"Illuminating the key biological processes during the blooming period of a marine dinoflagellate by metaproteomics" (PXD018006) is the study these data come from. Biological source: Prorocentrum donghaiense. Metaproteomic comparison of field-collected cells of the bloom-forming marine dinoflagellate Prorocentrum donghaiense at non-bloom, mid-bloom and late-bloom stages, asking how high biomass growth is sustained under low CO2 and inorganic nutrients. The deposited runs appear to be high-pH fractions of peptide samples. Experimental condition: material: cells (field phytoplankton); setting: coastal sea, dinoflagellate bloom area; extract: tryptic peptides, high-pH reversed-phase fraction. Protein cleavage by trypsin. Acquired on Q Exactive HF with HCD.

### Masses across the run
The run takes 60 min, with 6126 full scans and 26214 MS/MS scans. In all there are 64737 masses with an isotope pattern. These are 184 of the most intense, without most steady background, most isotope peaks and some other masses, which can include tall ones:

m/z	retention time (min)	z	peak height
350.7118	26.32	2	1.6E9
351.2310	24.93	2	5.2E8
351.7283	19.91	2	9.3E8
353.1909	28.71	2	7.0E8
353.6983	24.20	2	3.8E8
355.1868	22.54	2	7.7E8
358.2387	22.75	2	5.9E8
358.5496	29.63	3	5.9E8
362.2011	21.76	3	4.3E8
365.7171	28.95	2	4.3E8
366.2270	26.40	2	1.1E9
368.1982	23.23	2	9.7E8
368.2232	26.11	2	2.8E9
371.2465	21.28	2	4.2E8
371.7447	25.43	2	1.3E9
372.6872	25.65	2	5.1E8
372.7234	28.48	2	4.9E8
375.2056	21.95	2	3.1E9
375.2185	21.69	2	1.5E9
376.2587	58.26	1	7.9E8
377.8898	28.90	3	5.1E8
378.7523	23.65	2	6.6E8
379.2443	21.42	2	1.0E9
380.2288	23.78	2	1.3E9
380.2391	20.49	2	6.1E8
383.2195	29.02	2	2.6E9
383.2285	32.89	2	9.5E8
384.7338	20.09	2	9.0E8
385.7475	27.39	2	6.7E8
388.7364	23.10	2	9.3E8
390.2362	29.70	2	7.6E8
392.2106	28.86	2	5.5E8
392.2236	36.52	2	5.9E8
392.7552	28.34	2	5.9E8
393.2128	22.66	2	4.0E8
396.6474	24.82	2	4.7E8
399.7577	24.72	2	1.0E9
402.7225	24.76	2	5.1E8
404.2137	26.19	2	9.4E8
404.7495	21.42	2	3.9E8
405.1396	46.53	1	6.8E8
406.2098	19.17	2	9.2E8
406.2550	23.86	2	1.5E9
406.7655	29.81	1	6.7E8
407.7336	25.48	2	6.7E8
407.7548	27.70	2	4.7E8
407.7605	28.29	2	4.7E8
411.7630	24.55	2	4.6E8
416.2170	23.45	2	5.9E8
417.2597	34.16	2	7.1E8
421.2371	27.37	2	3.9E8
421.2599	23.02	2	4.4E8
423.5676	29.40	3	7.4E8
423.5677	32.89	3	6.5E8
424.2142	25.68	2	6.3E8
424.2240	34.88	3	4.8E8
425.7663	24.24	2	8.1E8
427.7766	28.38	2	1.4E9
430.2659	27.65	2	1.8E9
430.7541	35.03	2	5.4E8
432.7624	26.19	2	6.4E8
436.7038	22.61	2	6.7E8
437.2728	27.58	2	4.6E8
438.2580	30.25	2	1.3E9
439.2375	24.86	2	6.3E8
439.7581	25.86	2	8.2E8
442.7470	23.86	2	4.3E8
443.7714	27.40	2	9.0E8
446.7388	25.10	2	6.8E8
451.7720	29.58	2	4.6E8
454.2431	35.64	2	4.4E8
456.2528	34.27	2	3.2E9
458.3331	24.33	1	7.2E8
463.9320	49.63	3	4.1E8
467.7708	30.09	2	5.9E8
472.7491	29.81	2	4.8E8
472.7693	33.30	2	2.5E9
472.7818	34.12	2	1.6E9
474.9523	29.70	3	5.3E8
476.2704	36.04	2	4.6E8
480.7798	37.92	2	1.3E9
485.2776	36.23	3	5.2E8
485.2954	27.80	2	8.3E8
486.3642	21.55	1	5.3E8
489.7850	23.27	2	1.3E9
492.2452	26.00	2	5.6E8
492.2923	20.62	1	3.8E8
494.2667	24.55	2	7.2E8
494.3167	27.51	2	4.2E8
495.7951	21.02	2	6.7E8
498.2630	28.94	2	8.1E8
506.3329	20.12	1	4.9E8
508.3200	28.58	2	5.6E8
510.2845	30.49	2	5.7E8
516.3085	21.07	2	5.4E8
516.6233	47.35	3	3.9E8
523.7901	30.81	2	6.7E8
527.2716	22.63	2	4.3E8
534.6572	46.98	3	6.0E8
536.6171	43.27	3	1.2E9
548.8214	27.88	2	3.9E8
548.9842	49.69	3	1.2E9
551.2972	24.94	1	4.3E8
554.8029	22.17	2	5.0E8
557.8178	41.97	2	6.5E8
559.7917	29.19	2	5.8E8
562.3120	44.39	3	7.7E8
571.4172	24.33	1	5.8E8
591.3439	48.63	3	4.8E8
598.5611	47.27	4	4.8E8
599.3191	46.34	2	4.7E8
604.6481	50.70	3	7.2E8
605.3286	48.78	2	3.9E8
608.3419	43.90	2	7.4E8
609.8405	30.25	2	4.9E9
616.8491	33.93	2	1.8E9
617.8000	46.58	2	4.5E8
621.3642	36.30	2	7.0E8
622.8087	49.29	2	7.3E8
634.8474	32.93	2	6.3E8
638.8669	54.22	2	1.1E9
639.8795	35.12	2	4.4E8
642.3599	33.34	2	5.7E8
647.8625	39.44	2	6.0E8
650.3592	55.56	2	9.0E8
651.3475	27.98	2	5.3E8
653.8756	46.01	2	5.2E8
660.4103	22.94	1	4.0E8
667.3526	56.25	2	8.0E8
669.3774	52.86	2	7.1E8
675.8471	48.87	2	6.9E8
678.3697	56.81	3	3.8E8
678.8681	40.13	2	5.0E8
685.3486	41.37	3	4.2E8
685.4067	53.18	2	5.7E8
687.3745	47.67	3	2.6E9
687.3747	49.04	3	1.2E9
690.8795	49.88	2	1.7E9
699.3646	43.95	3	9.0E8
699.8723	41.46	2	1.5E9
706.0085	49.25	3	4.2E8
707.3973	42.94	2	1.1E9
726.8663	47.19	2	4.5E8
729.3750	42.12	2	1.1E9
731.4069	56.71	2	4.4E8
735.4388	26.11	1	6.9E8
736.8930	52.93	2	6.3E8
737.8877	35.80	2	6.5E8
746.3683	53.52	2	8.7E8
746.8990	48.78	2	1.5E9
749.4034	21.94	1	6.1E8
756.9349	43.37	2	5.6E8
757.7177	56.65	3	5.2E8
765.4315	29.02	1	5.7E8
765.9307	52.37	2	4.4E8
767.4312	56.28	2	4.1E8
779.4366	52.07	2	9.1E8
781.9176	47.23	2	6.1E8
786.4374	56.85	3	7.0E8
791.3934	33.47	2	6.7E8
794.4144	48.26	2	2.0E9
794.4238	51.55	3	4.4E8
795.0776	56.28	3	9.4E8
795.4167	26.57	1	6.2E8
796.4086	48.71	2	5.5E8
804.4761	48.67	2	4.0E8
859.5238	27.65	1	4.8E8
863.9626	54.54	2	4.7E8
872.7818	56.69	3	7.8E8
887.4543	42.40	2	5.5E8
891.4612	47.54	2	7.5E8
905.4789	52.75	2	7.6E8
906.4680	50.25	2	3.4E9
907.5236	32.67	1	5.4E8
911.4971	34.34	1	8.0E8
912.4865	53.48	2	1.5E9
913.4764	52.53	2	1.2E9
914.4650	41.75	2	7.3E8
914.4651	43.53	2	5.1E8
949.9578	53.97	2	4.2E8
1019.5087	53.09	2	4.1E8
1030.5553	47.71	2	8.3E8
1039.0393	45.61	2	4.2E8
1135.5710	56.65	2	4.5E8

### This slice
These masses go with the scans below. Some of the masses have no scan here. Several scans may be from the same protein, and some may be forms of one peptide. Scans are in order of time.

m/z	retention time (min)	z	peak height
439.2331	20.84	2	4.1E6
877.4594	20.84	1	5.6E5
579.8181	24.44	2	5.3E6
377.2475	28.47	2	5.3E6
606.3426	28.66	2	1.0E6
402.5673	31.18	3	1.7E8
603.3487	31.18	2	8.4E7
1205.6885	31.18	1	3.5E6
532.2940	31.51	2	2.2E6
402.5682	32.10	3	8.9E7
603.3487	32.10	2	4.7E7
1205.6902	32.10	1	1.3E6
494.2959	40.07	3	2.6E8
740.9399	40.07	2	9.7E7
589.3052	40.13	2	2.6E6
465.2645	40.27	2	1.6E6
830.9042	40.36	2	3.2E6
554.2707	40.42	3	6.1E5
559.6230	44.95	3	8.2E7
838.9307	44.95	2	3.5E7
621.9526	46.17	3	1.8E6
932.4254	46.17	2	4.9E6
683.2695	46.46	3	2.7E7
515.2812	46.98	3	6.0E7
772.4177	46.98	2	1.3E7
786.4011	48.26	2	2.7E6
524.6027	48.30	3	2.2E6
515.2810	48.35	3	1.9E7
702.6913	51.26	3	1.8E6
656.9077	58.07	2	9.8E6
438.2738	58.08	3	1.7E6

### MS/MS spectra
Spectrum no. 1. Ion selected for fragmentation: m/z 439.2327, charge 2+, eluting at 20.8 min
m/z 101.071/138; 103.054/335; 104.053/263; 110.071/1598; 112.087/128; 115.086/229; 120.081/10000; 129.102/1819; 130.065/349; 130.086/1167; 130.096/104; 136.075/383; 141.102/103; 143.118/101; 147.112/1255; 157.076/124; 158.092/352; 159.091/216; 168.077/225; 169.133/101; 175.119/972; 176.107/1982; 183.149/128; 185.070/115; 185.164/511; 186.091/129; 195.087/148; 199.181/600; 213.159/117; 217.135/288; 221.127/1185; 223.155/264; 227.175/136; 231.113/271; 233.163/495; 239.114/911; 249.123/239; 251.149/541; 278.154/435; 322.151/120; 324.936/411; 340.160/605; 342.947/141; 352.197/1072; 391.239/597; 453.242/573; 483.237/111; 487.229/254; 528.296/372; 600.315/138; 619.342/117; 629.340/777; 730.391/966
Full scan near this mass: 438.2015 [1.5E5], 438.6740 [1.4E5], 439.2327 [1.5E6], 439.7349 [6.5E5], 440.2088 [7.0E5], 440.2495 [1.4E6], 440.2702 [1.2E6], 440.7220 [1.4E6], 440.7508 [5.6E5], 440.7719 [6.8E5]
Assignment: FTTHLMK
Chance of being right: 0.99
Fragment ions: 104.053 [immonium M], 110.071 [immonium H], 120.081 [immonium F], 129.102 [y1-H2O], 130.086 [y1-NH3], 147.112 [y1], 221.127 [a2], 223.155 [int(HL-CO)], 231.113 [b2-H2O], 239.114 [int(TH)], 249.123 [b2], 251.149 [int(HL)], 278.154 [y2], 322.151 [int(TTH-H2O)], 340.160 [int(TTH)], 352.197 [int(THL)], 391.239 [y3], 453.242 [int(TTHL)], 483.237 [int(THLM)], 487.229 [b4], 528.296 [y4], 600.315 [b5], 629.340 [y5], 730.391 [y6]

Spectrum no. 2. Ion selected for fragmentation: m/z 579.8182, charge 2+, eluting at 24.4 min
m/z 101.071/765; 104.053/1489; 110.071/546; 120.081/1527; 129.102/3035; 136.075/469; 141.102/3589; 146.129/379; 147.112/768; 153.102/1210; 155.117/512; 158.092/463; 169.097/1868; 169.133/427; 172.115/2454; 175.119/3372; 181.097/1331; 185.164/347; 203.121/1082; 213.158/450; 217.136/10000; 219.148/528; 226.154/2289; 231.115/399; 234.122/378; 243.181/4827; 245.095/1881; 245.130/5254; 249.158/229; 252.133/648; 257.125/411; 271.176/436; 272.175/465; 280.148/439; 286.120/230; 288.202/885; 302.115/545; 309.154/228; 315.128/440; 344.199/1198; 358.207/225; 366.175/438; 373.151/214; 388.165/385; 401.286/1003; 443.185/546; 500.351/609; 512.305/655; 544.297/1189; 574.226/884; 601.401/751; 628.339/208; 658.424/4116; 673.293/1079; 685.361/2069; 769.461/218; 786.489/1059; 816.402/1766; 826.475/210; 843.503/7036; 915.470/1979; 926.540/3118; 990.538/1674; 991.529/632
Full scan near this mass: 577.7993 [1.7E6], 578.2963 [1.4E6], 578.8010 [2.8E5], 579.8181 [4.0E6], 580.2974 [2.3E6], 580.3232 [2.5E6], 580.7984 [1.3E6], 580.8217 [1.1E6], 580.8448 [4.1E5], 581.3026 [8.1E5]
Assignment: APM(+15.99)GQGTVLLR
Chance of being right: 0.99
Fragment ions: 101.071 [immonium Q], 104.053 [immonium M], 141.102 [a2], 158.092 [y1-NH3], 169.097 [b2], 175.119 [y1], 252.133 [b3-CH4SO], 271.176 [y2-NH3], 288.202 [y2], 302.115 [int(PM(+15.99)G)], 309.154 [b4-CH4SO], 373.151 [b4], 401.286 [y3], 500.351 [y4], 544.297 [y10²⁺], 601.401 [y5], 658.424 [y6], 769.461 [y7-NH3], 786.489 [y7], 826.475 [y8-NH3], 843.503 [y8], 926.540 [y9-CH4SO], 990.538 [y9]

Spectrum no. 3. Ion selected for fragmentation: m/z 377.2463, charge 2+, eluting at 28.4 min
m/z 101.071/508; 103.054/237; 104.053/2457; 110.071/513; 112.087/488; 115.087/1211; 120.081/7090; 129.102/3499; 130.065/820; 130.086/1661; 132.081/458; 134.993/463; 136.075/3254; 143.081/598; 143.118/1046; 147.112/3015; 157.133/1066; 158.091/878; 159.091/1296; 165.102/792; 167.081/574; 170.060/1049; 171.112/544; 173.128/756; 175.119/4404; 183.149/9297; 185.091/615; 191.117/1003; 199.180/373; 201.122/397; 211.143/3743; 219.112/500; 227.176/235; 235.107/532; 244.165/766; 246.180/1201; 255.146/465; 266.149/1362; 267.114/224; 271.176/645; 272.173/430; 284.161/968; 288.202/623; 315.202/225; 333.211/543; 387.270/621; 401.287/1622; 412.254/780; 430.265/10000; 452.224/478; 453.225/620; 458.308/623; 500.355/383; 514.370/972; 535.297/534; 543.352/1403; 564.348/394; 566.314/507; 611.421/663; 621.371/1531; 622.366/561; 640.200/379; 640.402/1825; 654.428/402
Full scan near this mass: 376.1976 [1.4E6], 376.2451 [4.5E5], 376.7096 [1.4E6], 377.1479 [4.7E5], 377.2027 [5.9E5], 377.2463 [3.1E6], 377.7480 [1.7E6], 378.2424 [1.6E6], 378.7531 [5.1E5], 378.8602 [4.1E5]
Assignment: LPIPSVK
Chance of being right: 0.99
Fragment ions: 129.102 [y1-H2O], 130.086 [y1-NH3], 147.112 [y1], 183.149 [a2], 211.143 [b2], 246.180 [y2], 266.149 [int(PSV-H2O)], 284.161 [int(PSV)], 315.202 [y3-H2O], 333.211 [y3], 412.254 [y4-H2O], 430.265 [y4], 543.352 [y5], 640.402 [y6]

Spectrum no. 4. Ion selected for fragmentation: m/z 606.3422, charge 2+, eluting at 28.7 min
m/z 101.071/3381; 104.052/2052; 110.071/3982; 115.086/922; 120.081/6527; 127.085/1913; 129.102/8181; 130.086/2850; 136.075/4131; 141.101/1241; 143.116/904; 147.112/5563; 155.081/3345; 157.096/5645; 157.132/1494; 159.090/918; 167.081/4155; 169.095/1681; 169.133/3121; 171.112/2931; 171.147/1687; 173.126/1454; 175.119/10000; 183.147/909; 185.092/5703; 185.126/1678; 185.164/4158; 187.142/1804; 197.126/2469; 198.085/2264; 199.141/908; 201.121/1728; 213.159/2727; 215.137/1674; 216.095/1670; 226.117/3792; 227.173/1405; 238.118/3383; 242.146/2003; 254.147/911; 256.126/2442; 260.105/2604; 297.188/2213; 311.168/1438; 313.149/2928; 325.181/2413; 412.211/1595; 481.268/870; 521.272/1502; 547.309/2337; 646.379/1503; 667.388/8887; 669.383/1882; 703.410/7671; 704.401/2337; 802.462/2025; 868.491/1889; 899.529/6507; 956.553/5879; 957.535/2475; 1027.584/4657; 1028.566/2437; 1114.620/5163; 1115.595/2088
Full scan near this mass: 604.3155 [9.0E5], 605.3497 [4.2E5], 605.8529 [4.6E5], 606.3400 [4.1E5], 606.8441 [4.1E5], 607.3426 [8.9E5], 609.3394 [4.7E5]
Assignment: PSAGPVGVASLTR
Chance of being right: 0.99
Fragment ions: 157.096 [a2], 167.081 [b2-H2O], 175.119 [y1], 185.092 [b2], 198.085 [int(SAG-H2O)], 216.095 [int(SAG)], 226.117 [int(AGP)], 238.118 [b3-H2O], 254.147 [int(GPV)], 256.126 [b3], 311.168 [int(GPVG)], 313.149 [b4], 547.309 [y5], 646.379 [y6], 703.410 [y7], 802.462 [y8], 899.529 [y9], 956.553 [y10], 1027.584 [y11], 1114.620 [y12]

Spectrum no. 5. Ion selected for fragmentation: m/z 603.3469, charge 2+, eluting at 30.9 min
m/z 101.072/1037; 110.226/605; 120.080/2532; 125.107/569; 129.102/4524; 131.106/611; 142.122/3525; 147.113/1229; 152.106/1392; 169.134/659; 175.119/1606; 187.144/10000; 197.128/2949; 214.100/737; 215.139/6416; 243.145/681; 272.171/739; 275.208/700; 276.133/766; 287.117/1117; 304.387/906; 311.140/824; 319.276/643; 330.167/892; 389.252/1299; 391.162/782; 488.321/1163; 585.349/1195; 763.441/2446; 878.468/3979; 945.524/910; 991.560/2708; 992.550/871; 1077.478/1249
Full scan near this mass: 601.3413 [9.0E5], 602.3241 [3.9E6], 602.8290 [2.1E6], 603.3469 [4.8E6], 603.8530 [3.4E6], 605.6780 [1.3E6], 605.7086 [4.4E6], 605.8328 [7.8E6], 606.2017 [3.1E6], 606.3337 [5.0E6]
Assignment: LTLDFQVNKK
Chance of being right: 0.99
Fragment ions: 101.072 [immonium Q], 120.080 [immonium F], 129.102 [y1-H2O], 147.113 [y1], 187.144 [a2], 197.128 [b2-H2O], 215.139 [b2], 243.145 [int(NK)], 275.208 [y2], 276.133 [int(FQ)], 330.167 [int(TLD)], 389.252 [y3], 391.162 [int(DFQ)], 488.321 [y4], 763.441 [y6], 878.468 [y7], 991.560 [y8]

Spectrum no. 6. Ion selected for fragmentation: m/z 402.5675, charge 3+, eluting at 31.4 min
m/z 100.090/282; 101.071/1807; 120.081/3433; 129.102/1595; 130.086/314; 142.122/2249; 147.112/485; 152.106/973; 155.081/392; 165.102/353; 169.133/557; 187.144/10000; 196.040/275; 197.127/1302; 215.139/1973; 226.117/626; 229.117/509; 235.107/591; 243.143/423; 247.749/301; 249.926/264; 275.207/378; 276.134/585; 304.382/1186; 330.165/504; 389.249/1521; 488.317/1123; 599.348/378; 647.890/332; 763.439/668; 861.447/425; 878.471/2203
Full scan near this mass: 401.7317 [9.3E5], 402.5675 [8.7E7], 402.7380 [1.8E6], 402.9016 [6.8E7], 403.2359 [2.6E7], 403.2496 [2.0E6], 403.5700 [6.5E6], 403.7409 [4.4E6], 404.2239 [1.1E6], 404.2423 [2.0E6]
The same neutral mass as scan 5, at another charge. Shared peaks include scan 5's b2, y1, y2, y3, y4, y6 and y7.
Assignment: LTLDFQVNKK
Chance of being right: 0.99
Fragment ions: 101.071 [immonium Q], 120.081 [immonium F], 129.102 [y1-H2O], 130.086 [y1-NH3], 147.112 [y1], 187.144 [a2], 197.127 [b2-H2O], 215.139 [b2], 229.117 [int(LD)], 243.143 [int(NK)], 275.207 [y2], 276.134 [int(FQ)], 330.165 [int(TLD)], 389.249 [y3], 488.317 [y4], 599.348 [y5-NH3], 763.439 [y6], 861.447 [y7-NH3], 878.471 [y7]

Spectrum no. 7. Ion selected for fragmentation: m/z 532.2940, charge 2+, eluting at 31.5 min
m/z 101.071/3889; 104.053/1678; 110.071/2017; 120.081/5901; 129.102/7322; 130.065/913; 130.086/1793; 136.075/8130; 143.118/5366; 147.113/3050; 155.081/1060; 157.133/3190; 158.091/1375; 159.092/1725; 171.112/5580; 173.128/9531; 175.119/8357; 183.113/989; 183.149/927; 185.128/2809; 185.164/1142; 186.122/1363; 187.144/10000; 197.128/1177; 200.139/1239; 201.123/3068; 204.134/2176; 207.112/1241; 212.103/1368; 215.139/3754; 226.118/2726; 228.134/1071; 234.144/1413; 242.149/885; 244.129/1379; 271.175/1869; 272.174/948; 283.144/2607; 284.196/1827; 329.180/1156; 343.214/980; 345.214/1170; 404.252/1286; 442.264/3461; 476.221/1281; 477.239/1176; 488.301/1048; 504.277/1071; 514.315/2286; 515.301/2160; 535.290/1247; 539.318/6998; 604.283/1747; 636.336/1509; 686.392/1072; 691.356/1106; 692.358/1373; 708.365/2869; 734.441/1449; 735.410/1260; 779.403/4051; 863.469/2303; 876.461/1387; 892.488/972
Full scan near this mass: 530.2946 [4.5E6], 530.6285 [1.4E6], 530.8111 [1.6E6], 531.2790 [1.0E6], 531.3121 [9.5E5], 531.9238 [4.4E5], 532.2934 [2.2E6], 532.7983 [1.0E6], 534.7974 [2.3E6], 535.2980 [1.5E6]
Assignment: SLQVTMGLSK
Chance of being right: 0.95
Fragment ions: 101.071 [immonium Q], 104.053 [immonium M], 129.102 [y1-H2O], 130.086 [y1-NH3], 147.113 [y1], 173.128 [a2], 183.113 [b2-H2O], 201.123 [b2], 234.144 [y2], 329.180 [b3], 404.252 [y4], 535.290 [y5], 636.336 [y6], 735.410 [y7], 863.469 [y8]

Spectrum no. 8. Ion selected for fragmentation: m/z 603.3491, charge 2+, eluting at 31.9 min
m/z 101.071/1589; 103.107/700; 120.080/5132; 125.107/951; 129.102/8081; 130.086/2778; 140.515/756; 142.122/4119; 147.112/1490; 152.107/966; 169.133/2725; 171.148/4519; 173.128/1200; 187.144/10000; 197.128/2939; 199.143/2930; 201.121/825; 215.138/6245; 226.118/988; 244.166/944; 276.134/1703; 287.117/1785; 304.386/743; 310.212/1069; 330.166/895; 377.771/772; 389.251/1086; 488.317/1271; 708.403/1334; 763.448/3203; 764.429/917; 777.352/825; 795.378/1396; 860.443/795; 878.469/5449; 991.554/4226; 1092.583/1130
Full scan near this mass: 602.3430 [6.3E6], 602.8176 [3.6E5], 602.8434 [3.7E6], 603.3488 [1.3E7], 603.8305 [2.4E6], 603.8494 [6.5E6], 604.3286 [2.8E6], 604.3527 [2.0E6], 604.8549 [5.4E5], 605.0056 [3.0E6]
Same neutral mass as scan 6, at another charge and at about the same time. The peaks in common include that scan's b2, y1, y3, y4, y6 and y7.
Assignment: LTLDFQVNKK
Chance of being right: 0.99
Fragment ions: 101.071 [immonium Q], 120.080 [immonium F], 129.102 [y1-H2O], 130.086 [y1-NH3], 147.112 [y1], 187.144 [a2], 197.128 [b2-H2O], 215.138 [b2], 276.134 [int(FQ)], 310.212 [b3-H2O], 330.166 [int(TLD)], 389.251 [y3], 488.317 [y4], 763.448 [y6], 878.469 [y7], 991.554 [y8]

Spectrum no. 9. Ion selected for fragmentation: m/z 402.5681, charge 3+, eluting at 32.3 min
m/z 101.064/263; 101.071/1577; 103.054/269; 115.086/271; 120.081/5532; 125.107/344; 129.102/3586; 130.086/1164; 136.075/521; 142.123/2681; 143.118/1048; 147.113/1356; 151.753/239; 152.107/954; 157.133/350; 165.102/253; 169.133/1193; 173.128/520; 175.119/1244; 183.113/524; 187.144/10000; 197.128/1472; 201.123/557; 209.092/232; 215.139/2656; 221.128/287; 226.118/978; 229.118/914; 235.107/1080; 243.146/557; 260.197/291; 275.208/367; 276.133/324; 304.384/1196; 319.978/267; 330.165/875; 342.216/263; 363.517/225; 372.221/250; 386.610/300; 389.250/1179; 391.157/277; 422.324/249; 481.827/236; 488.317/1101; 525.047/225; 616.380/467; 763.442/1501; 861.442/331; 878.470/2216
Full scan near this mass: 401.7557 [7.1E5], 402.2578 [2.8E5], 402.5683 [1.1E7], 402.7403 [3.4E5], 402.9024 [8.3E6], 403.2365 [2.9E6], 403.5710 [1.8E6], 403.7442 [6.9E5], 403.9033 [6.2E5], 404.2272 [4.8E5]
The same neutral mass as scan 8, in a different charge state and at about the same time. Recurring here: that scan's b2, y1, y3, y4, y6 and y7.
Assignment: LTLDFQVNKK
Chance of being right: 0.99
Fragment ions: 101.071 [immonium Q], 120.081 [immonium F], 129.102 [y1-H2O], 130.086 [y1-NH3], 147.113 [y1], 187.144 [a2], 197.128 [b2-H2O], 201.123 [int(LD-CO)], 215.139 [b2], 229.118 [int(LD)], 243.146 [int(NK)], 275.208 [y2], 276.133 [int(FQ)], 330.165 [int(TLD)], 342.216 [int(VNK)], 372.221 [y3-NH3], 389.250 [y3], 391.157 [int(DFQ)], 488.317 [y4], 616.380 [y5], 763.442 [y6], 861.442 [y7-NH3], 878.470 [y7]

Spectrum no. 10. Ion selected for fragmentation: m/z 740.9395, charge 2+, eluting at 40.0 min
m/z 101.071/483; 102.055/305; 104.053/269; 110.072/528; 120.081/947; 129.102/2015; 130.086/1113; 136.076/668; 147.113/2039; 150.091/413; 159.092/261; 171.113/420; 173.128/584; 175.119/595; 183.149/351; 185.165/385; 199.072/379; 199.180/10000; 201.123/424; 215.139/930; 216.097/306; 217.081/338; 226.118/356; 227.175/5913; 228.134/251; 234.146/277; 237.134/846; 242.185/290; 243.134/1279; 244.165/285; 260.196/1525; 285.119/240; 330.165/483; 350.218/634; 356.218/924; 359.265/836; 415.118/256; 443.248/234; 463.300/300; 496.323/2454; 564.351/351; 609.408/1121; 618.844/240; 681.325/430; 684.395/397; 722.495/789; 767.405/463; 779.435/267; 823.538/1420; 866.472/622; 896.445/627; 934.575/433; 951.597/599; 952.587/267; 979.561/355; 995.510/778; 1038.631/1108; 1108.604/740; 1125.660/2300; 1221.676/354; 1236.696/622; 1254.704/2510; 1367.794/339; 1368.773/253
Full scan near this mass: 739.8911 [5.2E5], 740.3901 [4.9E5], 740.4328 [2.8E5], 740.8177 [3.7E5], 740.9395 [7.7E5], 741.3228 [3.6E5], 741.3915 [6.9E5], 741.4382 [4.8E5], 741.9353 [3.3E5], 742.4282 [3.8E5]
Assignment: ILESSQTLLHVLK
Chance of being right: 0.99
Fragment ions: 101.071 [immonium Q], 102.055 [immonium E], 110.072 [immonium H], 129.102 [y1-H2O], 130.086 [y1-NH3], 147.113 [y1], 199.072 [int(ES-H2O)], 199.180 [a2], 215.139 [int(TL)], 216.097 [int(SQ)], 217.081 [int(ES)], 227.175 [b2], 237.134 [int(HV)], 242.185 [y2-H2O], 243.134 [int(LE)], 260.196 [y2], 330.165 [int(LES)], 350.218 [int(LHV)], 356.218 [b3], 359.265 [y3], 443.248 [b4], 463.300 [int(LLHV)], 496.323 [y4], 609.408 [y5], 618.844 [y11-H2O²⁺], 684.395 [y12²⁺], 722.495 [y6], 823.538 [y7], 934.575 [y8-NH3], 951.597 [y8], 1038.631 [y9], 1125.660 [y10], 1221.676 [b11], 1236.696 [y11-H2O], 1254.704 [y11], 1367.794 [y12]

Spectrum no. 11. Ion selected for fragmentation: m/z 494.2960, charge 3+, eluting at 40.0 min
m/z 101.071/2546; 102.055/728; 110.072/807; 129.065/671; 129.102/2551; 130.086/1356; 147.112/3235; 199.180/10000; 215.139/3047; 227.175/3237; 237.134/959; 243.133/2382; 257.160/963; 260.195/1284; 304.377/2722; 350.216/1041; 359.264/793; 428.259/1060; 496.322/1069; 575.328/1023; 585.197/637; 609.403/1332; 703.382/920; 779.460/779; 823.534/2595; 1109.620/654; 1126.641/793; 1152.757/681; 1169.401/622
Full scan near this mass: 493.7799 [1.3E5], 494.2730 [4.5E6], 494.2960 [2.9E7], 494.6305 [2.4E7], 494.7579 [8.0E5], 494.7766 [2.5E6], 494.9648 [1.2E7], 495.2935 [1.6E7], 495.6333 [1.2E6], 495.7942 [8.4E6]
Same neutral mass as scan 10, at another charge and at about the same time. Shared peaks include scan 10's b2, y1, y2, y3, y4, y5 and y7.
Assignment: ILESSQTLLHVLK
Chance of being right: 0.99
Fragment ions: 101.071 [immonium Q], 102.055 [immonium E], 110.072 [immonium H], 129.102 [y1-H2O], 130.086 [y1-NH3], 147.112 [y1], 199.180 [a2], 215.139 [int(TL)], 227.175 [b2], 237.134 [int(HV)], 243.133 [int(LE)], 260.195 [y2], 350.216 [int(LHV)], 359.264 [y3], 496.322 [y4], 609.403 [y5], 823.534 [y7]

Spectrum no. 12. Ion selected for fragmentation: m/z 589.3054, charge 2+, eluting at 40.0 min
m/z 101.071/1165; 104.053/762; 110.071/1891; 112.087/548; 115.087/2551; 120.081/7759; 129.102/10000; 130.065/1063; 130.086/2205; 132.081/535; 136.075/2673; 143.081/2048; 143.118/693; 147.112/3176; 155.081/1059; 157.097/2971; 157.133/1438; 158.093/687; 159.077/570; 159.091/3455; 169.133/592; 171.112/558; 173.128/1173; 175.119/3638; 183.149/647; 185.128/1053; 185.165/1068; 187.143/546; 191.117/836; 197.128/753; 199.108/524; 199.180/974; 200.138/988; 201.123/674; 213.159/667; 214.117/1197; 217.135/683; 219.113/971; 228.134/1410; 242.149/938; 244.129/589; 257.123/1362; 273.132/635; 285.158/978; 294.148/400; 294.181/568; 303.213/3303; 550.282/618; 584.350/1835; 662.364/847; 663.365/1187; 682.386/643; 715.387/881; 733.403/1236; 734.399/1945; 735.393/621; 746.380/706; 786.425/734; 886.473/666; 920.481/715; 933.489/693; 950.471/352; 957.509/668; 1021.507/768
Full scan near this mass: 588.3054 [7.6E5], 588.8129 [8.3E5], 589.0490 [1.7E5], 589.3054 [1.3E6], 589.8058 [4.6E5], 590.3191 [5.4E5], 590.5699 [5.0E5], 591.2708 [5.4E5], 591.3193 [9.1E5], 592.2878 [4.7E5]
Assignment: (+43.01)-IAGFTTHLM(+15.99)K
Chance of being right: 0.85
Fragment ions: 104.053 [immonium M], 110.071 [immonium H], 120.081 [immonium F], 129.102 [a1], 130.086 [y1-NH3], 147.112 [y1], 157.097 [b1], 200.138 [a2], 228.134 [b2], 285.158 [b3], 294.148 [y2], 682.386 [y6-CH4SO], 746.380 [y6], 886.473 [y8-CH4SO], 950.471 [y8], 957.509 [y9-CH4SO], 1021.507 [y9]

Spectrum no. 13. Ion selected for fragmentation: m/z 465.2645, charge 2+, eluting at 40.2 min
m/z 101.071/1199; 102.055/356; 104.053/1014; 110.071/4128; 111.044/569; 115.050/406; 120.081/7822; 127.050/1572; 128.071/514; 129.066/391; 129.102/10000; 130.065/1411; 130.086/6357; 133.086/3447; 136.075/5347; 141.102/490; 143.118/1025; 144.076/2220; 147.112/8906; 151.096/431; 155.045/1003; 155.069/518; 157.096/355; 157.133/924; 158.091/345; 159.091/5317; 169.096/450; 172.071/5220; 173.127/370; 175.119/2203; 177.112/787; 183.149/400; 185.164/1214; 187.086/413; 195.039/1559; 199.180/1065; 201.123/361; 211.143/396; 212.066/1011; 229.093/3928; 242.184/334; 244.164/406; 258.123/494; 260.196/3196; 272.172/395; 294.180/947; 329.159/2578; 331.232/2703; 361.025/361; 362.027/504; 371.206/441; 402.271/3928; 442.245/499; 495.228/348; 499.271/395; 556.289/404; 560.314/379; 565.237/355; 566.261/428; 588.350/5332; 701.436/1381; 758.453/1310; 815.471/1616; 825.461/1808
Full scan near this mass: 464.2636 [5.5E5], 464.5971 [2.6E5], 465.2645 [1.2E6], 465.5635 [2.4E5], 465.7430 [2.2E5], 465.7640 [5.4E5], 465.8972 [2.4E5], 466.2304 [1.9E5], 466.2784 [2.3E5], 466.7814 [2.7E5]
Assignment: NGGLWAALK
Chance of being right: 0.99
Fragment ions: 115.050 [int(GG)], 129.102 [y1-H2O], 130.086 [y1-NH3], 144.076 [a2], 147.112 [y1], 155.045 [b2-NH3], 159.091 [immonium W], 172.071 [b2], 212.066 [b3-NH3], 229.093 [b3], 242.184 [y2-H2O], 258.123 [int(WA)], 260.196 [y2], 329.159 [int(WAA)], 331.232 [y3], 371.206 [int(LWA)], 402.271 [y4], 442.245 [int(LWAA)], 588.350 [y5], 701.436 [y6], 758.453 [y7], 815.471 [y8]

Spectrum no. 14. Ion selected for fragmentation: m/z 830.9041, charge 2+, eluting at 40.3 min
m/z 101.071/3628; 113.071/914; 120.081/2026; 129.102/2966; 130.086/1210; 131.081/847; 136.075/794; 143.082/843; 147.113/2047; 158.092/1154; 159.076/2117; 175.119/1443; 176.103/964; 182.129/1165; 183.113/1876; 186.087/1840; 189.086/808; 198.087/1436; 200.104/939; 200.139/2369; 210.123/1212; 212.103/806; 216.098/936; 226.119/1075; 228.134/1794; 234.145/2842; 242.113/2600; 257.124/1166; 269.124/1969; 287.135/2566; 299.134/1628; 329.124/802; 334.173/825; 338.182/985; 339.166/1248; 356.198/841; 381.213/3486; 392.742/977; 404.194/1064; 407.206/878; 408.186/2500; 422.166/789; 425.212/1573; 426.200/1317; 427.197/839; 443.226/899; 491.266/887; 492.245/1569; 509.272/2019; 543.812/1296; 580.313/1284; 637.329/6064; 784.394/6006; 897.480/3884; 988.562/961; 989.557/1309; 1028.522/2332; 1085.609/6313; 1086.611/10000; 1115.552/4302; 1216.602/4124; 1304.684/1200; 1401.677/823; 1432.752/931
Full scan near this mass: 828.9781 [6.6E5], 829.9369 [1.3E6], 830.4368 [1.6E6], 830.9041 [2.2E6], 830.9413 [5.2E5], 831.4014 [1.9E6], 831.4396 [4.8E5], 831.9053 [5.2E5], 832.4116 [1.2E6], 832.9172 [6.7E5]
Assignment: ASTGQTSMLFGAQFSK
Chance of being right: 0.99
Fragment ions: 101.071 [immonium Q], 120.081 [immonium F], 129.102 [y1-H2O], 130.086 [y1-NH3], 131.081 [a2], 147.113 [y1], 158.092 [int(GQ-CO)], 159.076 [b2], 186.087 [int(GQ)], 189.086 [int(ST)], 200.104 [int(AQ)], 234.145 [y2], 242.113 [b3-H2O], 257.124 [int(GAQ)], 269.124 [int(TGQ-H2O)], 287.135 [int(TGQ)], 299.134 [b4-H2O], 381.213 [y3], 404.194 [int(FGAQ)], 427.197 [b5-H2O], 491.266 [y4-H2O], 492.245 [y4-NH3], 509.272 [y4], 580.313 [y5], 637.329 [y6], 784.394 [y7], 897.480 [y8], 1028.522 [y9], 1115.552 [y10], 1216.602 [y11], 1401.677 [y13]

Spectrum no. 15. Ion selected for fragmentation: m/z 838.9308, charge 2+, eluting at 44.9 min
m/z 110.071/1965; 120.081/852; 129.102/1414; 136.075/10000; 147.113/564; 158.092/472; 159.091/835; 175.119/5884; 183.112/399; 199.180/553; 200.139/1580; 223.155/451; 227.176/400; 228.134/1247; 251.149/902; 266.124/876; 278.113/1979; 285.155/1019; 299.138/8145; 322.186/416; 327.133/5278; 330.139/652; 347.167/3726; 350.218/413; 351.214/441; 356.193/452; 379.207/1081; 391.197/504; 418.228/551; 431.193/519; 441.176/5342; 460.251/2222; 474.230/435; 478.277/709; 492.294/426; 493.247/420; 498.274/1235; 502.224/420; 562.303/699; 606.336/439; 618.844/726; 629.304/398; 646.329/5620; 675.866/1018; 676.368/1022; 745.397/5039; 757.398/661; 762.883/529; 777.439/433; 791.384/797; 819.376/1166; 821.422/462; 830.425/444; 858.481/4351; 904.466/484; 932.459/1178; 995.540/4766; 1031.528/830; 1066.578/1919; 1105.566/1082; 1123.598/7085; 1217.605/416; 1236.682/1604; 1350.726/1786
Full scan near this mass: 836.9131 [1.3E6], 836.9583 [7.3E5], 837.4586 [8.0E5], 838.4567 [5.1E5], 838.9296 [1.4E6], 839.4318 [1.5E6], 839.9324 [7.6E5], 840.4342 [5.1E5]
Assignment: YYNLGAHLVWIGDR
Chance of being right: 0.99
Fragment ions: 110.071 [immonium H], 136.075 [immonium Y], 158.092 [y1-NH3], 159.091 [immonium W], 175.119 [y1], 200.139 [int(NL-CO)], 223.155 [int(HL-CO)], 228.134 [int(NL)], 251.149 [int(HL)], 266.124 [int(GAH)], 278.113 [int(YN)], 285.155 [int(NLG)], 299.138 [a2], 322.186 [int(AHL)], 327.133 [b2], 330.139 [y3-NH3], 347.167 [y3], 350.218 [int(HLV)], 356.193 [int(NLGA)], 379.207 [int(LGAH)], 391.197 [int(YNL)], 441.176 [b3], 460.251 [y4], 498.274 [y8²⁺], 562.303 [y10²⁺], 618.844 [y11²⁺], 629.304 [y5-NH3], 646.329 [y5], 675.866 [y12²⁺], 676.368 [y12²⁺ isotope], 745.397 [y6], 757.398 [y13²⁺], 791.384 [a7], 819.376 [b7], 858.481 [y7], 904.466 [a8], 932.459 [b8], 995.540 [y8], 1031.528 [b9], 1066.578 [y9], 1123.598 [y10], 1217.605 [b10], 1236.682 [y11], 1350.726 [y12]

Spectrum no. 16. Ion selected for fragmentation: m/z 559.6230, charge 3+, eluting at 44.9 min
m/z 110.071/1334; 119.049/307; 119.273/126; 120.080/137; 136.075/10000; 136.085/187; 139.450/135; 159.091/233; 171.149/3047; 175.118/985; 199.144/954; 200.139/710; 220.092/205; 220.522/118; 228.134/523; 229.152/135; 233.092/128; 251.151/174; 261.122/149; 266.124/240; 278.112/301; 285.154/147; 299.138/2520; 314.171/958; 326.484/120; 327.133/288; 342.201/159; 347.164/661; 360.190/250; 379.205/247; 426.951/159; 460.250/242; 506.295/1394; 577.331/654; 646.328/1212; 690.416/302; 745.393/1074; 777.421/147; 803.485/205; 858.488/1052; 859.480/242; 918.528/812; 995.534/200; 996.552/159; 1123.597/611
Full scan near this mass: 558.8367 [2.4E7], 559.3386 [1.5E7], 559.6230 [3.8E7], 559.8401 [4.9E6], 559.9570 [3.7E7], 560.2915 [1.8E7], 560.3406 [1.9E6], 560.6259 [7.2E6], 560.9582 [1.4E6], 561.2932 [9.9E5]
Same neutral mass as scan 15, at another charge and at about the same time. The peaks in common include that scan's y1, y3, y4, y5, y6, y7, y8 and y10.
Assignment: YYNLGAHLVWIGDR
Chance of being right: 0.99
Fragment ions: 110.071 [immonium H], 136.075 [immonium Y], 159.091 [immonium W], 175.118 [y1], 200.139 [int(NL-CO)], 228.134 [int(NL)], 251.151 [int(HL)], 266.124 [int(GAH)], 278.112 [int(YN)], 285.154 [int(NLG)], 299.138 [a2], 327.133 [b2], 347.164 [y3], 379.205 [int(LGAH)], 460.250 [y4], 646.328 [y5], 745.393 [y6], 858.488 [y7], 995.534 [y8], 1123.597 [y10]

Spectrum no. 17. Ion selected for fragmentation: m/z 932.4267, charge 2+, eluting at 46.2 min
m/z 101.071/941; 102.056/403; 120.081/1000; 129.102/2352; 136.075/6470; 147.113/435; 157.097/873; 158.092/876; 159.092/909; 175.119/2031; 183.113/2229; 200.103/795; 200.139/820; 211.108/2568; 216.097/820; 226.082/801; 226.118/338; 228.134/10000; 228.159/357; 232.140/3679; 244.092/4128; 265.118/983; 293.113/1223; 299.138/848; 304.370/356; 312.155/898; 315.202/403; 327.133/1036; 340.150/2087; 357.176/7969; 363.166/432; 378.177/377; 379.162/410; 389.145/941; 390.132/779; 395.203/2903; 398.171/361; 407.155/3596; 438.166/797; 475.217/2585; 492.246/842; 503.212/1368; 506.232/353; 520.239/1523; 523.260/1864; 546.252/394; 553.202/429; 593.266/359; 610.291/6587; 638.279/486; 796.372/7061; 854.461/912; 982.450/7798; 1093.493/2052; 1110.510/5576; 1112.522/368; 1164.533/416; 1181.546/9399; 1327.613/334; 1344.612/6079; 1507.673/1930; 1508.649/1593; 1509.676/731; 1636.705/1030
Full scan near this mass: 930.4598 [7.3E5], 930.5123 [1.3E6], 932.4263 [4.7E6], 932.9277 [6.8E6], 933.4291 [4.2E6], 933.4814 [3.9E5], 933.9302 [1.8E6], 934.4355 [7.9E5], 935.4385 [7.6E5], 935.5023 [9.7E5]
Assignment: LNEYYAQWWSQYGR
Chance of being right: 0.99
Fragment ions: 101.071 [immonium Q], 102.056 [immonium E], 136.075 [immonium Y], 158.092 [y1-NH3], 159.092 [immonium W], 175.119 [y1], 200.103 [int(AQ)], 200.139 [a2], 211.108 [b2-NH3], 216.097 [int(SQ)], 226.082 [int(NE-H2O)], 228.134 [b2], 232.140 [y2], 244.092 [int(NE)], 265.118 [int(EY-CO)], 293.113 [int(EY)], 299.138 [int(YY-CO)], 327.133 [int(YY)], 340.150 [b3-NH3], 357.176 [b3], 363.166 [int(YAQ)], 378.177 [y3-NH3], 379.162 [int(SQY)], 389.145 [int(NEY-H2O)], 395.203 [y3], 398.171 [int(YYA)], 407.155 [int(NEY)], 492.246 [a4], 503.212 [b4-NH3], 506.232 [y4-NH3], 520.239 [b4], 523.260 [y4], 593.266 [y5-NH3], 610.291 [y5], 796.372 [y6], 982.450 [y7], 1110.510 [y8], 1181.546 [y9], 1344.612 [y10], 1507.673 [y11], 1636.705 [y12]

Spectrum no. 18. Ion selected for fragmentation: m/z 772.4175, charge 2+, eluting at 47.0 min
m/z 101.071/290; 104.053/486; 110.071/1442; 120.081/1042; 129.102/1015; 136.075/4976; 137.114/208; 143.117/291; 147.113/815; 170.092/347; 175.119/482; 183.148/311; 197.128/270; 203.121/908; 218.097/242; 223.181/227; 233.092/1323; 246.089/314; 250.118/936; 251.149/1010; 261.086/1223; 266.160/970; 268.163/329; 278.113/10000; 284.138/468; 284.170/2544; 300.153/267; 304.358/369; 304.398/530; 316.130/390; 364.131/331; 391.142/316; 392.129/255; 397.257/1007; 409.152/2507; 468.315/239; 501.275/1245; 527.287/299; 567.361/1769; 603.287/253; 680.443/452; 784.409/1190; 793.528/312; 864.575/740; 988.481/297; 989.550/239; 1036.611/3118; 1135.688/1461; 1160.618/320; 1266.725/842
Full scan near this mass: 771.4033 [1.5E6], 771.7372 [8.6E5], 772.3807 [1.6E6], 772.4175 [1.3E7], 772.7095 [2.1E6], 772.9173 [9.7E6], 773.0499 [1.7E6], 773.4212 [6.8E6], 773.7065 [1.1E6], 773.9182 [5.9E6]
Assignment: YNMVADALVGIIHK
Chance of being right: 0.98
Fragment ions: 104.053 [immonium M], 110.071 [immonium H], 129.102 [y1-H2O], 136.075 [immonium Y], 147.113 [y1], 218.097 [int(NM-CO)], 246.089 [int(NM)], 250.118 [a2], 251.149 [int(IH)], 261.086 [b2-NH3], 266.160 [y2-H2O], 278.113 [b2], 284.170 [y2], 300.153 [int(DAL)], 391.142 [b3-H2O], 392.129 [b3-NH3], 397.257 [y3], 409.152 [b3], 567.361 [y5], 1036.611 [y10], 1135.688 [y11], 1266.725 [y12]

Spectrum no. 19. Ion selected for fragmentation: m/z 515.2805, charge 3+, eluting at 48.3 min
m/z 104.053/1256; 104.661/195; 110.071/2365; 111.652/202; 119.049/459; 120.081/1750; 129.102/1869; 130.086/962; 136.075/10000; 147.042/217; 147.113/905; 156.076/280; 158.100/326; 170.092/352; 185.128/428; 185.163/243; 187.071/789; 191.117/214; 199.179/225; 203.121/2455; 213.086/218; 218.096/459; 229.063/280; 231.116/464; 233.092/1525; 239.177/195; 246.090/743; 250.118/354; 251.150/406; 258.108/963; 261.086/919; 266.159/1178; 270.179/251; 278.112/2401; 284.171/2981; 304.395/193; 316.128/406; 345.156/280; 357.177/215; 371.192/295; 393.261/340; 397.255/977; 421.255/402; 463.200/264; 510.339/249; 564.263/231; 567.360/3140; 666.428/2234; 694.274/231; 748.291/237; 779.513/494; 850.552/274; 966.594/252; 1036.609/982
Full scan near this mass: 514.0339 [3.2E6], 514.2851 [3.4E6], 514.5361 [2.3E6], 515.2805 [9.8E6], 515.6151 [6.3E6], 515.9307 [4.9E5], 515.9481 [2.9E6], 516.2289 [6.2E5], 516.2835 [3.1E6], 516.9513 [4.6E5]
Same neutral mass as scan 18, in a different charge state. The peaks in common include that scan's b2, y1, y2, y3, y5 and y10.
Assignment: YNMVADALVGIIHK
Chance of being right: 0.99
Fragment ions: 104.053 [immonium M], 110.071 [immonium H], 129.102 [y1-H2O], 130.086 [y1-NH3], 136.075 [immonium Y], 147.113 [y1], 185.128 [int(AL)], 187.071 [int(AD)], 203.121 [int(MV-CO)], 218.096 [int(NM-CO)], 231.116 [int(MV)], 246.090 [int(NM)], 250.118 [a2], 251.150 [int(IH)], 258.108 [int(ADA)], 261.086 [b2-NH3], 266.159 [y2-H2O], 270.179 [int(LVG)], 278.112 [b2], 284.171 [y2], 345.156 [int(NMV)], 357.177 [int(VADA)], 371.192 [int(ADAL)], 397.255 [y3], 421.255 [int(GIIH)], 510.339 [y4], 567.360 [y5], 666.428 [y6], 748.291 [b7-NH3], 779.513 [y7], 850.552 [y8], 1036.609 [y10]

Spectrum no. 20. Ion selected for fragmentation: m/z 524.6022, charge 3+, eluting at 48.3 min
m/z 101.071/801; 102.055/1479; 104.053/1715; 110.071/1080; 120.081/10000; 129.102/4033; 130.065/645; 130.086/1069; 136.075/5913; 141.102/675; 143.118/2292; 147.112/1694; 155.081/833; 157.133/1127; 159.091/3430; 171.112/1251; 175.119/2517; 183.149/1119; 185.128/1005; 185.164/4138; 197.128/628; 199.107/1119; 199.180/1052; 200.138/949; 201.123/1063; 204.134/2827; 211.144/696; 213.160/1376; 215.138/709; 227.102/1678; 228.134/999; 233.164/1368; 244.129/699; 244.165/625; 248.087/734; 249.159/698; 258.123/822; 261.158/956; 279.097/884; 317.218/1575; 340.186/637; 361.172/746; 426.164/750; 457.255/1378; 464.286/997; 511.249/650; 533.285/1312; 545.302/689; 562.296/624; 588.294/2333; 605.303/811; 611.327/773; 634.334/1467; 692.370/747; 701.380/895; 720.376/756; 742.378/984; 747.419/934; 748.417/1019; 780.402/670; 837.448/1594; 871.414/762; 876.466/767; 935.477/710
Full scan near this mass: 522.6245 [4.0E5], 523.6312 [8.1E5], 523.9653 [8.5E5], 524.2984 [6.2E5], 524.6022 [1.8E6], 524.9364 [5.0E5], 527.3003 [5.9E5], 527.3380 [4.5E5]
Assignment: KAWAMLEDYFIGK
Chance of being right: 0.99
Fragment ions: 102.055 [immonium E], 104.053 [immonium M], 120.081 [immonium F], 129.102 [y1-H2O], 130.086 [y1-NH3], 136.075 [immonium Y], 143.118 [int(IG-CO)], 147.112 [y1], 159.091 [immonium W], 171.112 [int(IG)], 200.138 [b2], 204.134 [y2], 233.164 [int(FI-CO)], 258.123 [int(AW)], 261.158 [int(FI)], 279.097 [int(DY)], 317.218 [y3], 426.164 [int(DYF)], 457.255 [b4], 464.286 [y4], 588.294 [b5], 701.380 [b6], 742.378 [y6], 871.414 [y7]

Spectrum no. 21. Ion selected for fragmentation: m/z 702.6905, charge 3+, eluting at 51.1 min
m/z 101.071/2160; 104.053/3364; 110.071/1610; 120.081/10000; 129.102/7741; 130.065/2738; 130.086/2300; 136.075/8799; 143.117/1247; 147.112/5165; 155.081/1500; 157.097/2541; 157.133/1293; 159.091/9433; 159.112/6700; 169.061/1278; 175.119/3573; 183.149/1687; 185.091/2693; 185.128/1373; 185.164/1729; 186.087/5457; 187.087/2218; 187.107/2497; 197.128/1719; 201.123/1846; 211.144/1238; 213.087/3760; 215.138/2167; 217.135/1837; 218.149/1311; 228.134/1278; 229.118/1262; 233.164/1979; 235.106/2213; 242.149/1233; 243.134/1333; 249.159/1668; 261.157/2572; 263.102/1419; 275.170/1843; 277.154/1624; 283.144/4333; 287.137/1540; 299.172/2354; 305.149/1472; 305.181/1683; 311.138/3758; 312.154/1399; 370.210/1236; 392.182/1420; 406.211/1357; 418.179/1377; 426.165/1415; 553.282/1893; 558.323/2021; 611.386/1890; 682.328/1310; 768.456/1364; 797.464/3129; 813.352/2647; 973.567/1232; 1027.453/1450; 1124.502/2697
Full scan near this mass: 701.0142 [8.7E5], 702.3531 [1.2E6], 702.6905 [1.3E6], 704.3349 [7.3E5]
Assignment: KLGIQAWPSPDVMEFMGAK via the M+1 peak
Chance of being right: 0.99
Fragment ions: 101.071 [immonium Q], 104.053 [immonium M], 120.081 [immonium F], 129.102 [y1-H2O], 130.086 [y1-NH3], 147.112 [y1], 159.091 [immonium W], 201.123 [y2-NH3], 218.149 [y2], 275.170 [y3], 299.172 [int(GIQ)], 312.154 [int(PDV)], 370.210 [int(GIQA)], 406.211 [y4], 553.282 [y5], 611.386 [b6], 797.464 [b7], 1027.453 [y9], 1124.502 [y10]

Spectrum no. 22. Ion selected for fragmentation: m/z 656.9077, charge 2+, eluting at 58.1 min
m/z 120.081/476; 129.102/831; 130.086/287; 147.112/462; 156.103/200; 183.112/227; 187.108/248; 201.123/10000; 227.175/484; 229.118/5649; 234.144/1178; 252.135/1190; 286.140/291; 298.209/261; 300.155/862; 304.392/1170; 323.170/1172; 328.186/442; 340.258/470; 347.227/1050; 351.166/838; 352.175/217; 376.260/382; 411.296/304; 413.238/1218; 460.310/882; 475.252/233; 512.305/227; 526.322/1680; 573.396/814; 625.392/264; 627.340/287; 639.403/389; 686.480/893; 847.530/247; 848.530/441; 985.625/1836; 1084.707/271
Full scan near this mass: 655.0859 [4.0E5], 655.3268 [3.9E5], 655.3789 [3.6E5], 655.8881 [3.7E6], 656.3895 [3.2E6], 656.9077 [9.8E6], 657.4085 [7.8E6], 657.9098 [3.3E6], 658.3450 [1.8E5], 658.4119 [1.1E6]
Assignment: DLVDALLLIISK
Chance of being right: 0.99
Fragment ions: 129.102 [y1-H2O], 130.086 [y1-NH3], 147.112 [y1], 201.123 [a2], 227.175 [int(LL)], 229.118 [b2], 234.144 [y2], 286.140 [int(VDA)], 298.209 [int(ALL)], 300.155 [int(DAL)], 328.186 [b3], 340.258 [int(LLL)], 347.227 [y3], 411.296 [int(ALLL)], 413.238 [int(DALL)], 460.310 [y4], 573.396 [y5], 627.340 [b6], 686.480 [y6], 985.625 [y9]

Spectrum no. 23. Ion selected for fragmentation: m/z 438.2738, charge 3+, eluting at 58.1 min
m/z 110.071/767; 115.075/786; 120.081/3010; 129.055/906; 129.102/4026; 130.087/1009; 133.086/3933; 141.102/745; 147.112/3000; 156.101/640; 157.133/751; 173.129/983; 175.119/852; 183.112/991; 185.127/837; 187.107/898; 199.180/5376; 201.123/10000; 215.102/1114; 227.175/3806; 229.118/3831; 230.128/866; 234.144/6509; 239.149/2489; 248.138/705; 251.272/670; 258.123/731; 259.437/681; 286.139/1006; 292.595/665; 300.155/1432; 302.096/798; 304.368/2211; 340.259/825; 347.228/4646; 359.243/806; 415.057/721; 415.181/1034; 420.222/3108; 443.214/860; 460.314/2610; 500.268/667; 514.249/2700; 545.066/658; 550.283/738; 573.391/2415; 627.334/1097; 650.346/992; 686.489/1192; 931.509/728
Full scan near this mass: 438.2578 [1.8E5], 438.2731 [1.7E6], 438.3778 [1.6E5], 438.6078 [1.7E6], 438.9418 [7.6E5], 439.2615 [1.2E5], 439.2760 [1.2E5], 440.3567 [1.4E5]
Same neutral mass as scan 22, in a different charge state and at about the same time. The peaks in common include scan 22's b2, b6, y1, y2, y3, y4 and y5.
Assignment: DLVDALLLIISK
Chance of being right: 0.99
Fragment ions: 129.102 [y1-H2O], 130.087 [y1-NH3], 147.112 [y1], 157.133 [int(AL-CO)], 185.127 [int(AL)], 187.107 [int(VD-CO)], 199.180 [int(LL-CO)], 201.123 [a2], 215.102 [int(VD)], 227.175 [int(LL)], 229.118 [b2], 234.144 [y2], 286.139 [int(VDA)], 300.155 [int(DAL)], 340.259 [int(LLL)], 347.228 [y3], 443.214 [b4], 460.314 [y4], 514.249 [b5], 573.391 [y5], 627.334 [b6]

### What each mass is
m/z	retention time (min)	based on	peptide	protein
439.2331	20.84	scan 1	FTTHLMK	40S ribosomal protein S17 (A0ABN9UD53)
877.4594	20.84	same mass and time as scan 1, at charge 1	FTTHLMK	40S ribosomal protein S17 (A0ABN9UD53)
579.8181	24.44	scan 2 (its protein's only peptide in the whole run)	APM(+15.99)GQGTVLLR	Large ribosomal subunit protein uL15/eL18 domain-containing protein (A0ABN9VDK4) (rests on one peptide)
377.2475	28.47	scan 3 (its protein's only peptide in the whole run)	LPIPSVK	Uncharacterized protein (A0ABN9QGF1) (rests on one peptide)
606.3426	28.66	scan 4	PSAGPVGVASLTR	phosphoglycerate mutase (2,3-diphosphoglycerate-dependent) (A0ABN9XF13)
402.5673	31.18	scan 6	LTLDFQVNKK	40S ribosomal protein S17 (A0ABN9UD53)
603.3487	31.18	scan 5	LTLDFQVNKK	40S ribosomal protein S17 (A0ABN9UD53)
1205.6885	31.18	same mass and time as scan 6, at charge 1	LTLDFQVNKK	40S ribosomal protein S17 (A0ABN9UD53)
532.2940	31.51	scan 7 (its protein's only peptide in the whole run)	SLQVTMGLSK	Ribosomal eL28/Mak16 domain-containing protein (A0ABN9XZQ6) (rests on one peptide)
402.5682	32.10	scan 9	LTLDFQVNKK	40S ribosomal protein S17 (A0ABN9UD53)
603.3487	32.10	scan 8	LTLDFQVNKK	40S ribosomal protein S17 (A0ABN9UD53)
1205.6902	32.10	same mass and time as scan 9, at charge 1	LTLDFQVNKK	40S ribosomal protein S17 (A0ABN9UD53)
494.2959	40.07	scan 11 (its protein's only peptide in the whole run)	ILESSQTLLHVLK	Sjoegren syndrome nuclear autoantigen 1 (A0ABN9SU31) (rests on one peptide)
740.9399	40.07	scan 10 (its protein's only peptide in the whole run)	ILESSQTLLHVLK	Sjoegren syndrome nuclear autoantigen 1 (A0ABN9SU31) (rests on one peptide)
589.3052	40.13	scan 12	(+43.01)-IAGFTTHLM(+15.99)K	40S ribosomal protein S17 (A0ABN9UD53)
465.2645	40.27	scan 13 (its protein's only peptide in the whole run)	NGGLWAALK	NADPH--hemoprotein reductase (A0ABN9UBX1) (rests on one peptide)
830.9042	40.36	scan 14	ASTGQTSMLFGAQFSK	Peroxin-7 (A0ABN9V3M6)
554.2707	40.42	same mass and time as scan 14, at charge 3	ASTGQTSMLFGAQFSK	Peroxin-7 (A0ABN9V3M6)
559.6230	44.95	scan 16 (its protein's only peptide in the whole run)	YYNLGAHLVWIGDR	Phospho-2-dehydro-3-deoxyheptonate aldolase (A0ABN9SDY0) (rests on one peptide)
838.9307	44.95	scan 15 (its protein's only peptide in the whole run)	YYNLGAHLVWIGDR	Phospho-2-dehydro-3-deoxyheptonate aldolase (A0ABN9SDY0) (rests on one peptide)
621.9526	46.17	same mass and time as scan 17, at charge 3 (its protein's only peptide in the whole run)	LNEYYAQWWSQYGR	Band 7 domain-containing protein (A0ABN9WBX5) (rests on one peptide)
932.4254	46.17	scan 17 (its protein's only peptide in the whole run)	LNEYYAQWWSQYGR	Band 7 domain-containing protein (A0ABN9WBX5) (rests on one peptide)
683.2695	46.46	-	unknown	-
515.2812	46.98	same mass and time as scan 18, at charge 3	YNMVADALVGIIHK	phosphoglycerate mutase (2,3-diphosphoglycerate-dependent) (A0ABN9XF13)
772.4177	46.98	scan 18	YNMVADALVGIIHK	phosphoglycerate mutase (2,3-diphosphoglycerate-dependent) (A0ABN9XF13)
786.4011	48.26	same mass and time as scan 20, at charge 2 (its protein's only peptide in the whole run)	KAWAMLEDYFIGK	Nitrate reductase (A0ABN9U2B6) (rests on one peptide)
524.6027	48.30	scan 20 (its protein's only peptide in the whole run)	KAWAMLEDYFIGK	Nitrate reductase (A0ABN9U2B6) (rests on one peptide)
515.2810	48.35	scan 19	YNMVADALVGIIHK	phosphoglycerate mutase (2,3-diphosphoglycerate-dependent) (A0ABN9XF13)
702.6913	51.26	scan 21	KLGIQAWPSPDVMEFMGAK via the M+1 peak	phosphoglycerate mutase (2,3-diphosphoglycerate-dependent) (A0ABN9XF13)
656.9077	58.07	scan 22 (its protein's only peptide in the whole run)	DLVDALLLIISK	Clathrin/coatomer adaptor adaptin-like N-terminal domain-containing protein (A0ABN9X5H5) (rests on one peptide)
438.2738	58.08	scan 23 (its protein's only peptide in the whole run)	DLVDALLLIISK	Clathrin/coatomer adaptor adaptin-like N-terminal domain-containing protein (A0ABN9X5H5) (rests on one peptide)

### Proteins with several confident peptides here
- Scans 1, 5, 6, 8, 9 and 12: 3 peptides of 40S ribosomal protein S17 (PCOR1329_LOCUS47465, A0ABN9UD53, Prorocentrum cordatum). These scans cover residues 24-33 and 50-59 of its 131 residues.
- Scans 4, 18, 19 and 21: 3 peptides of phosphoglycerate mutase (2,3-diphosphoglycerate-dependent) (PCOR1329_LOCUS76155, A0ABN9XF13, Prorocentrum cordatum). These scans cover residues 126-144, 288-301 and 1304-1316 of its 1992 residues.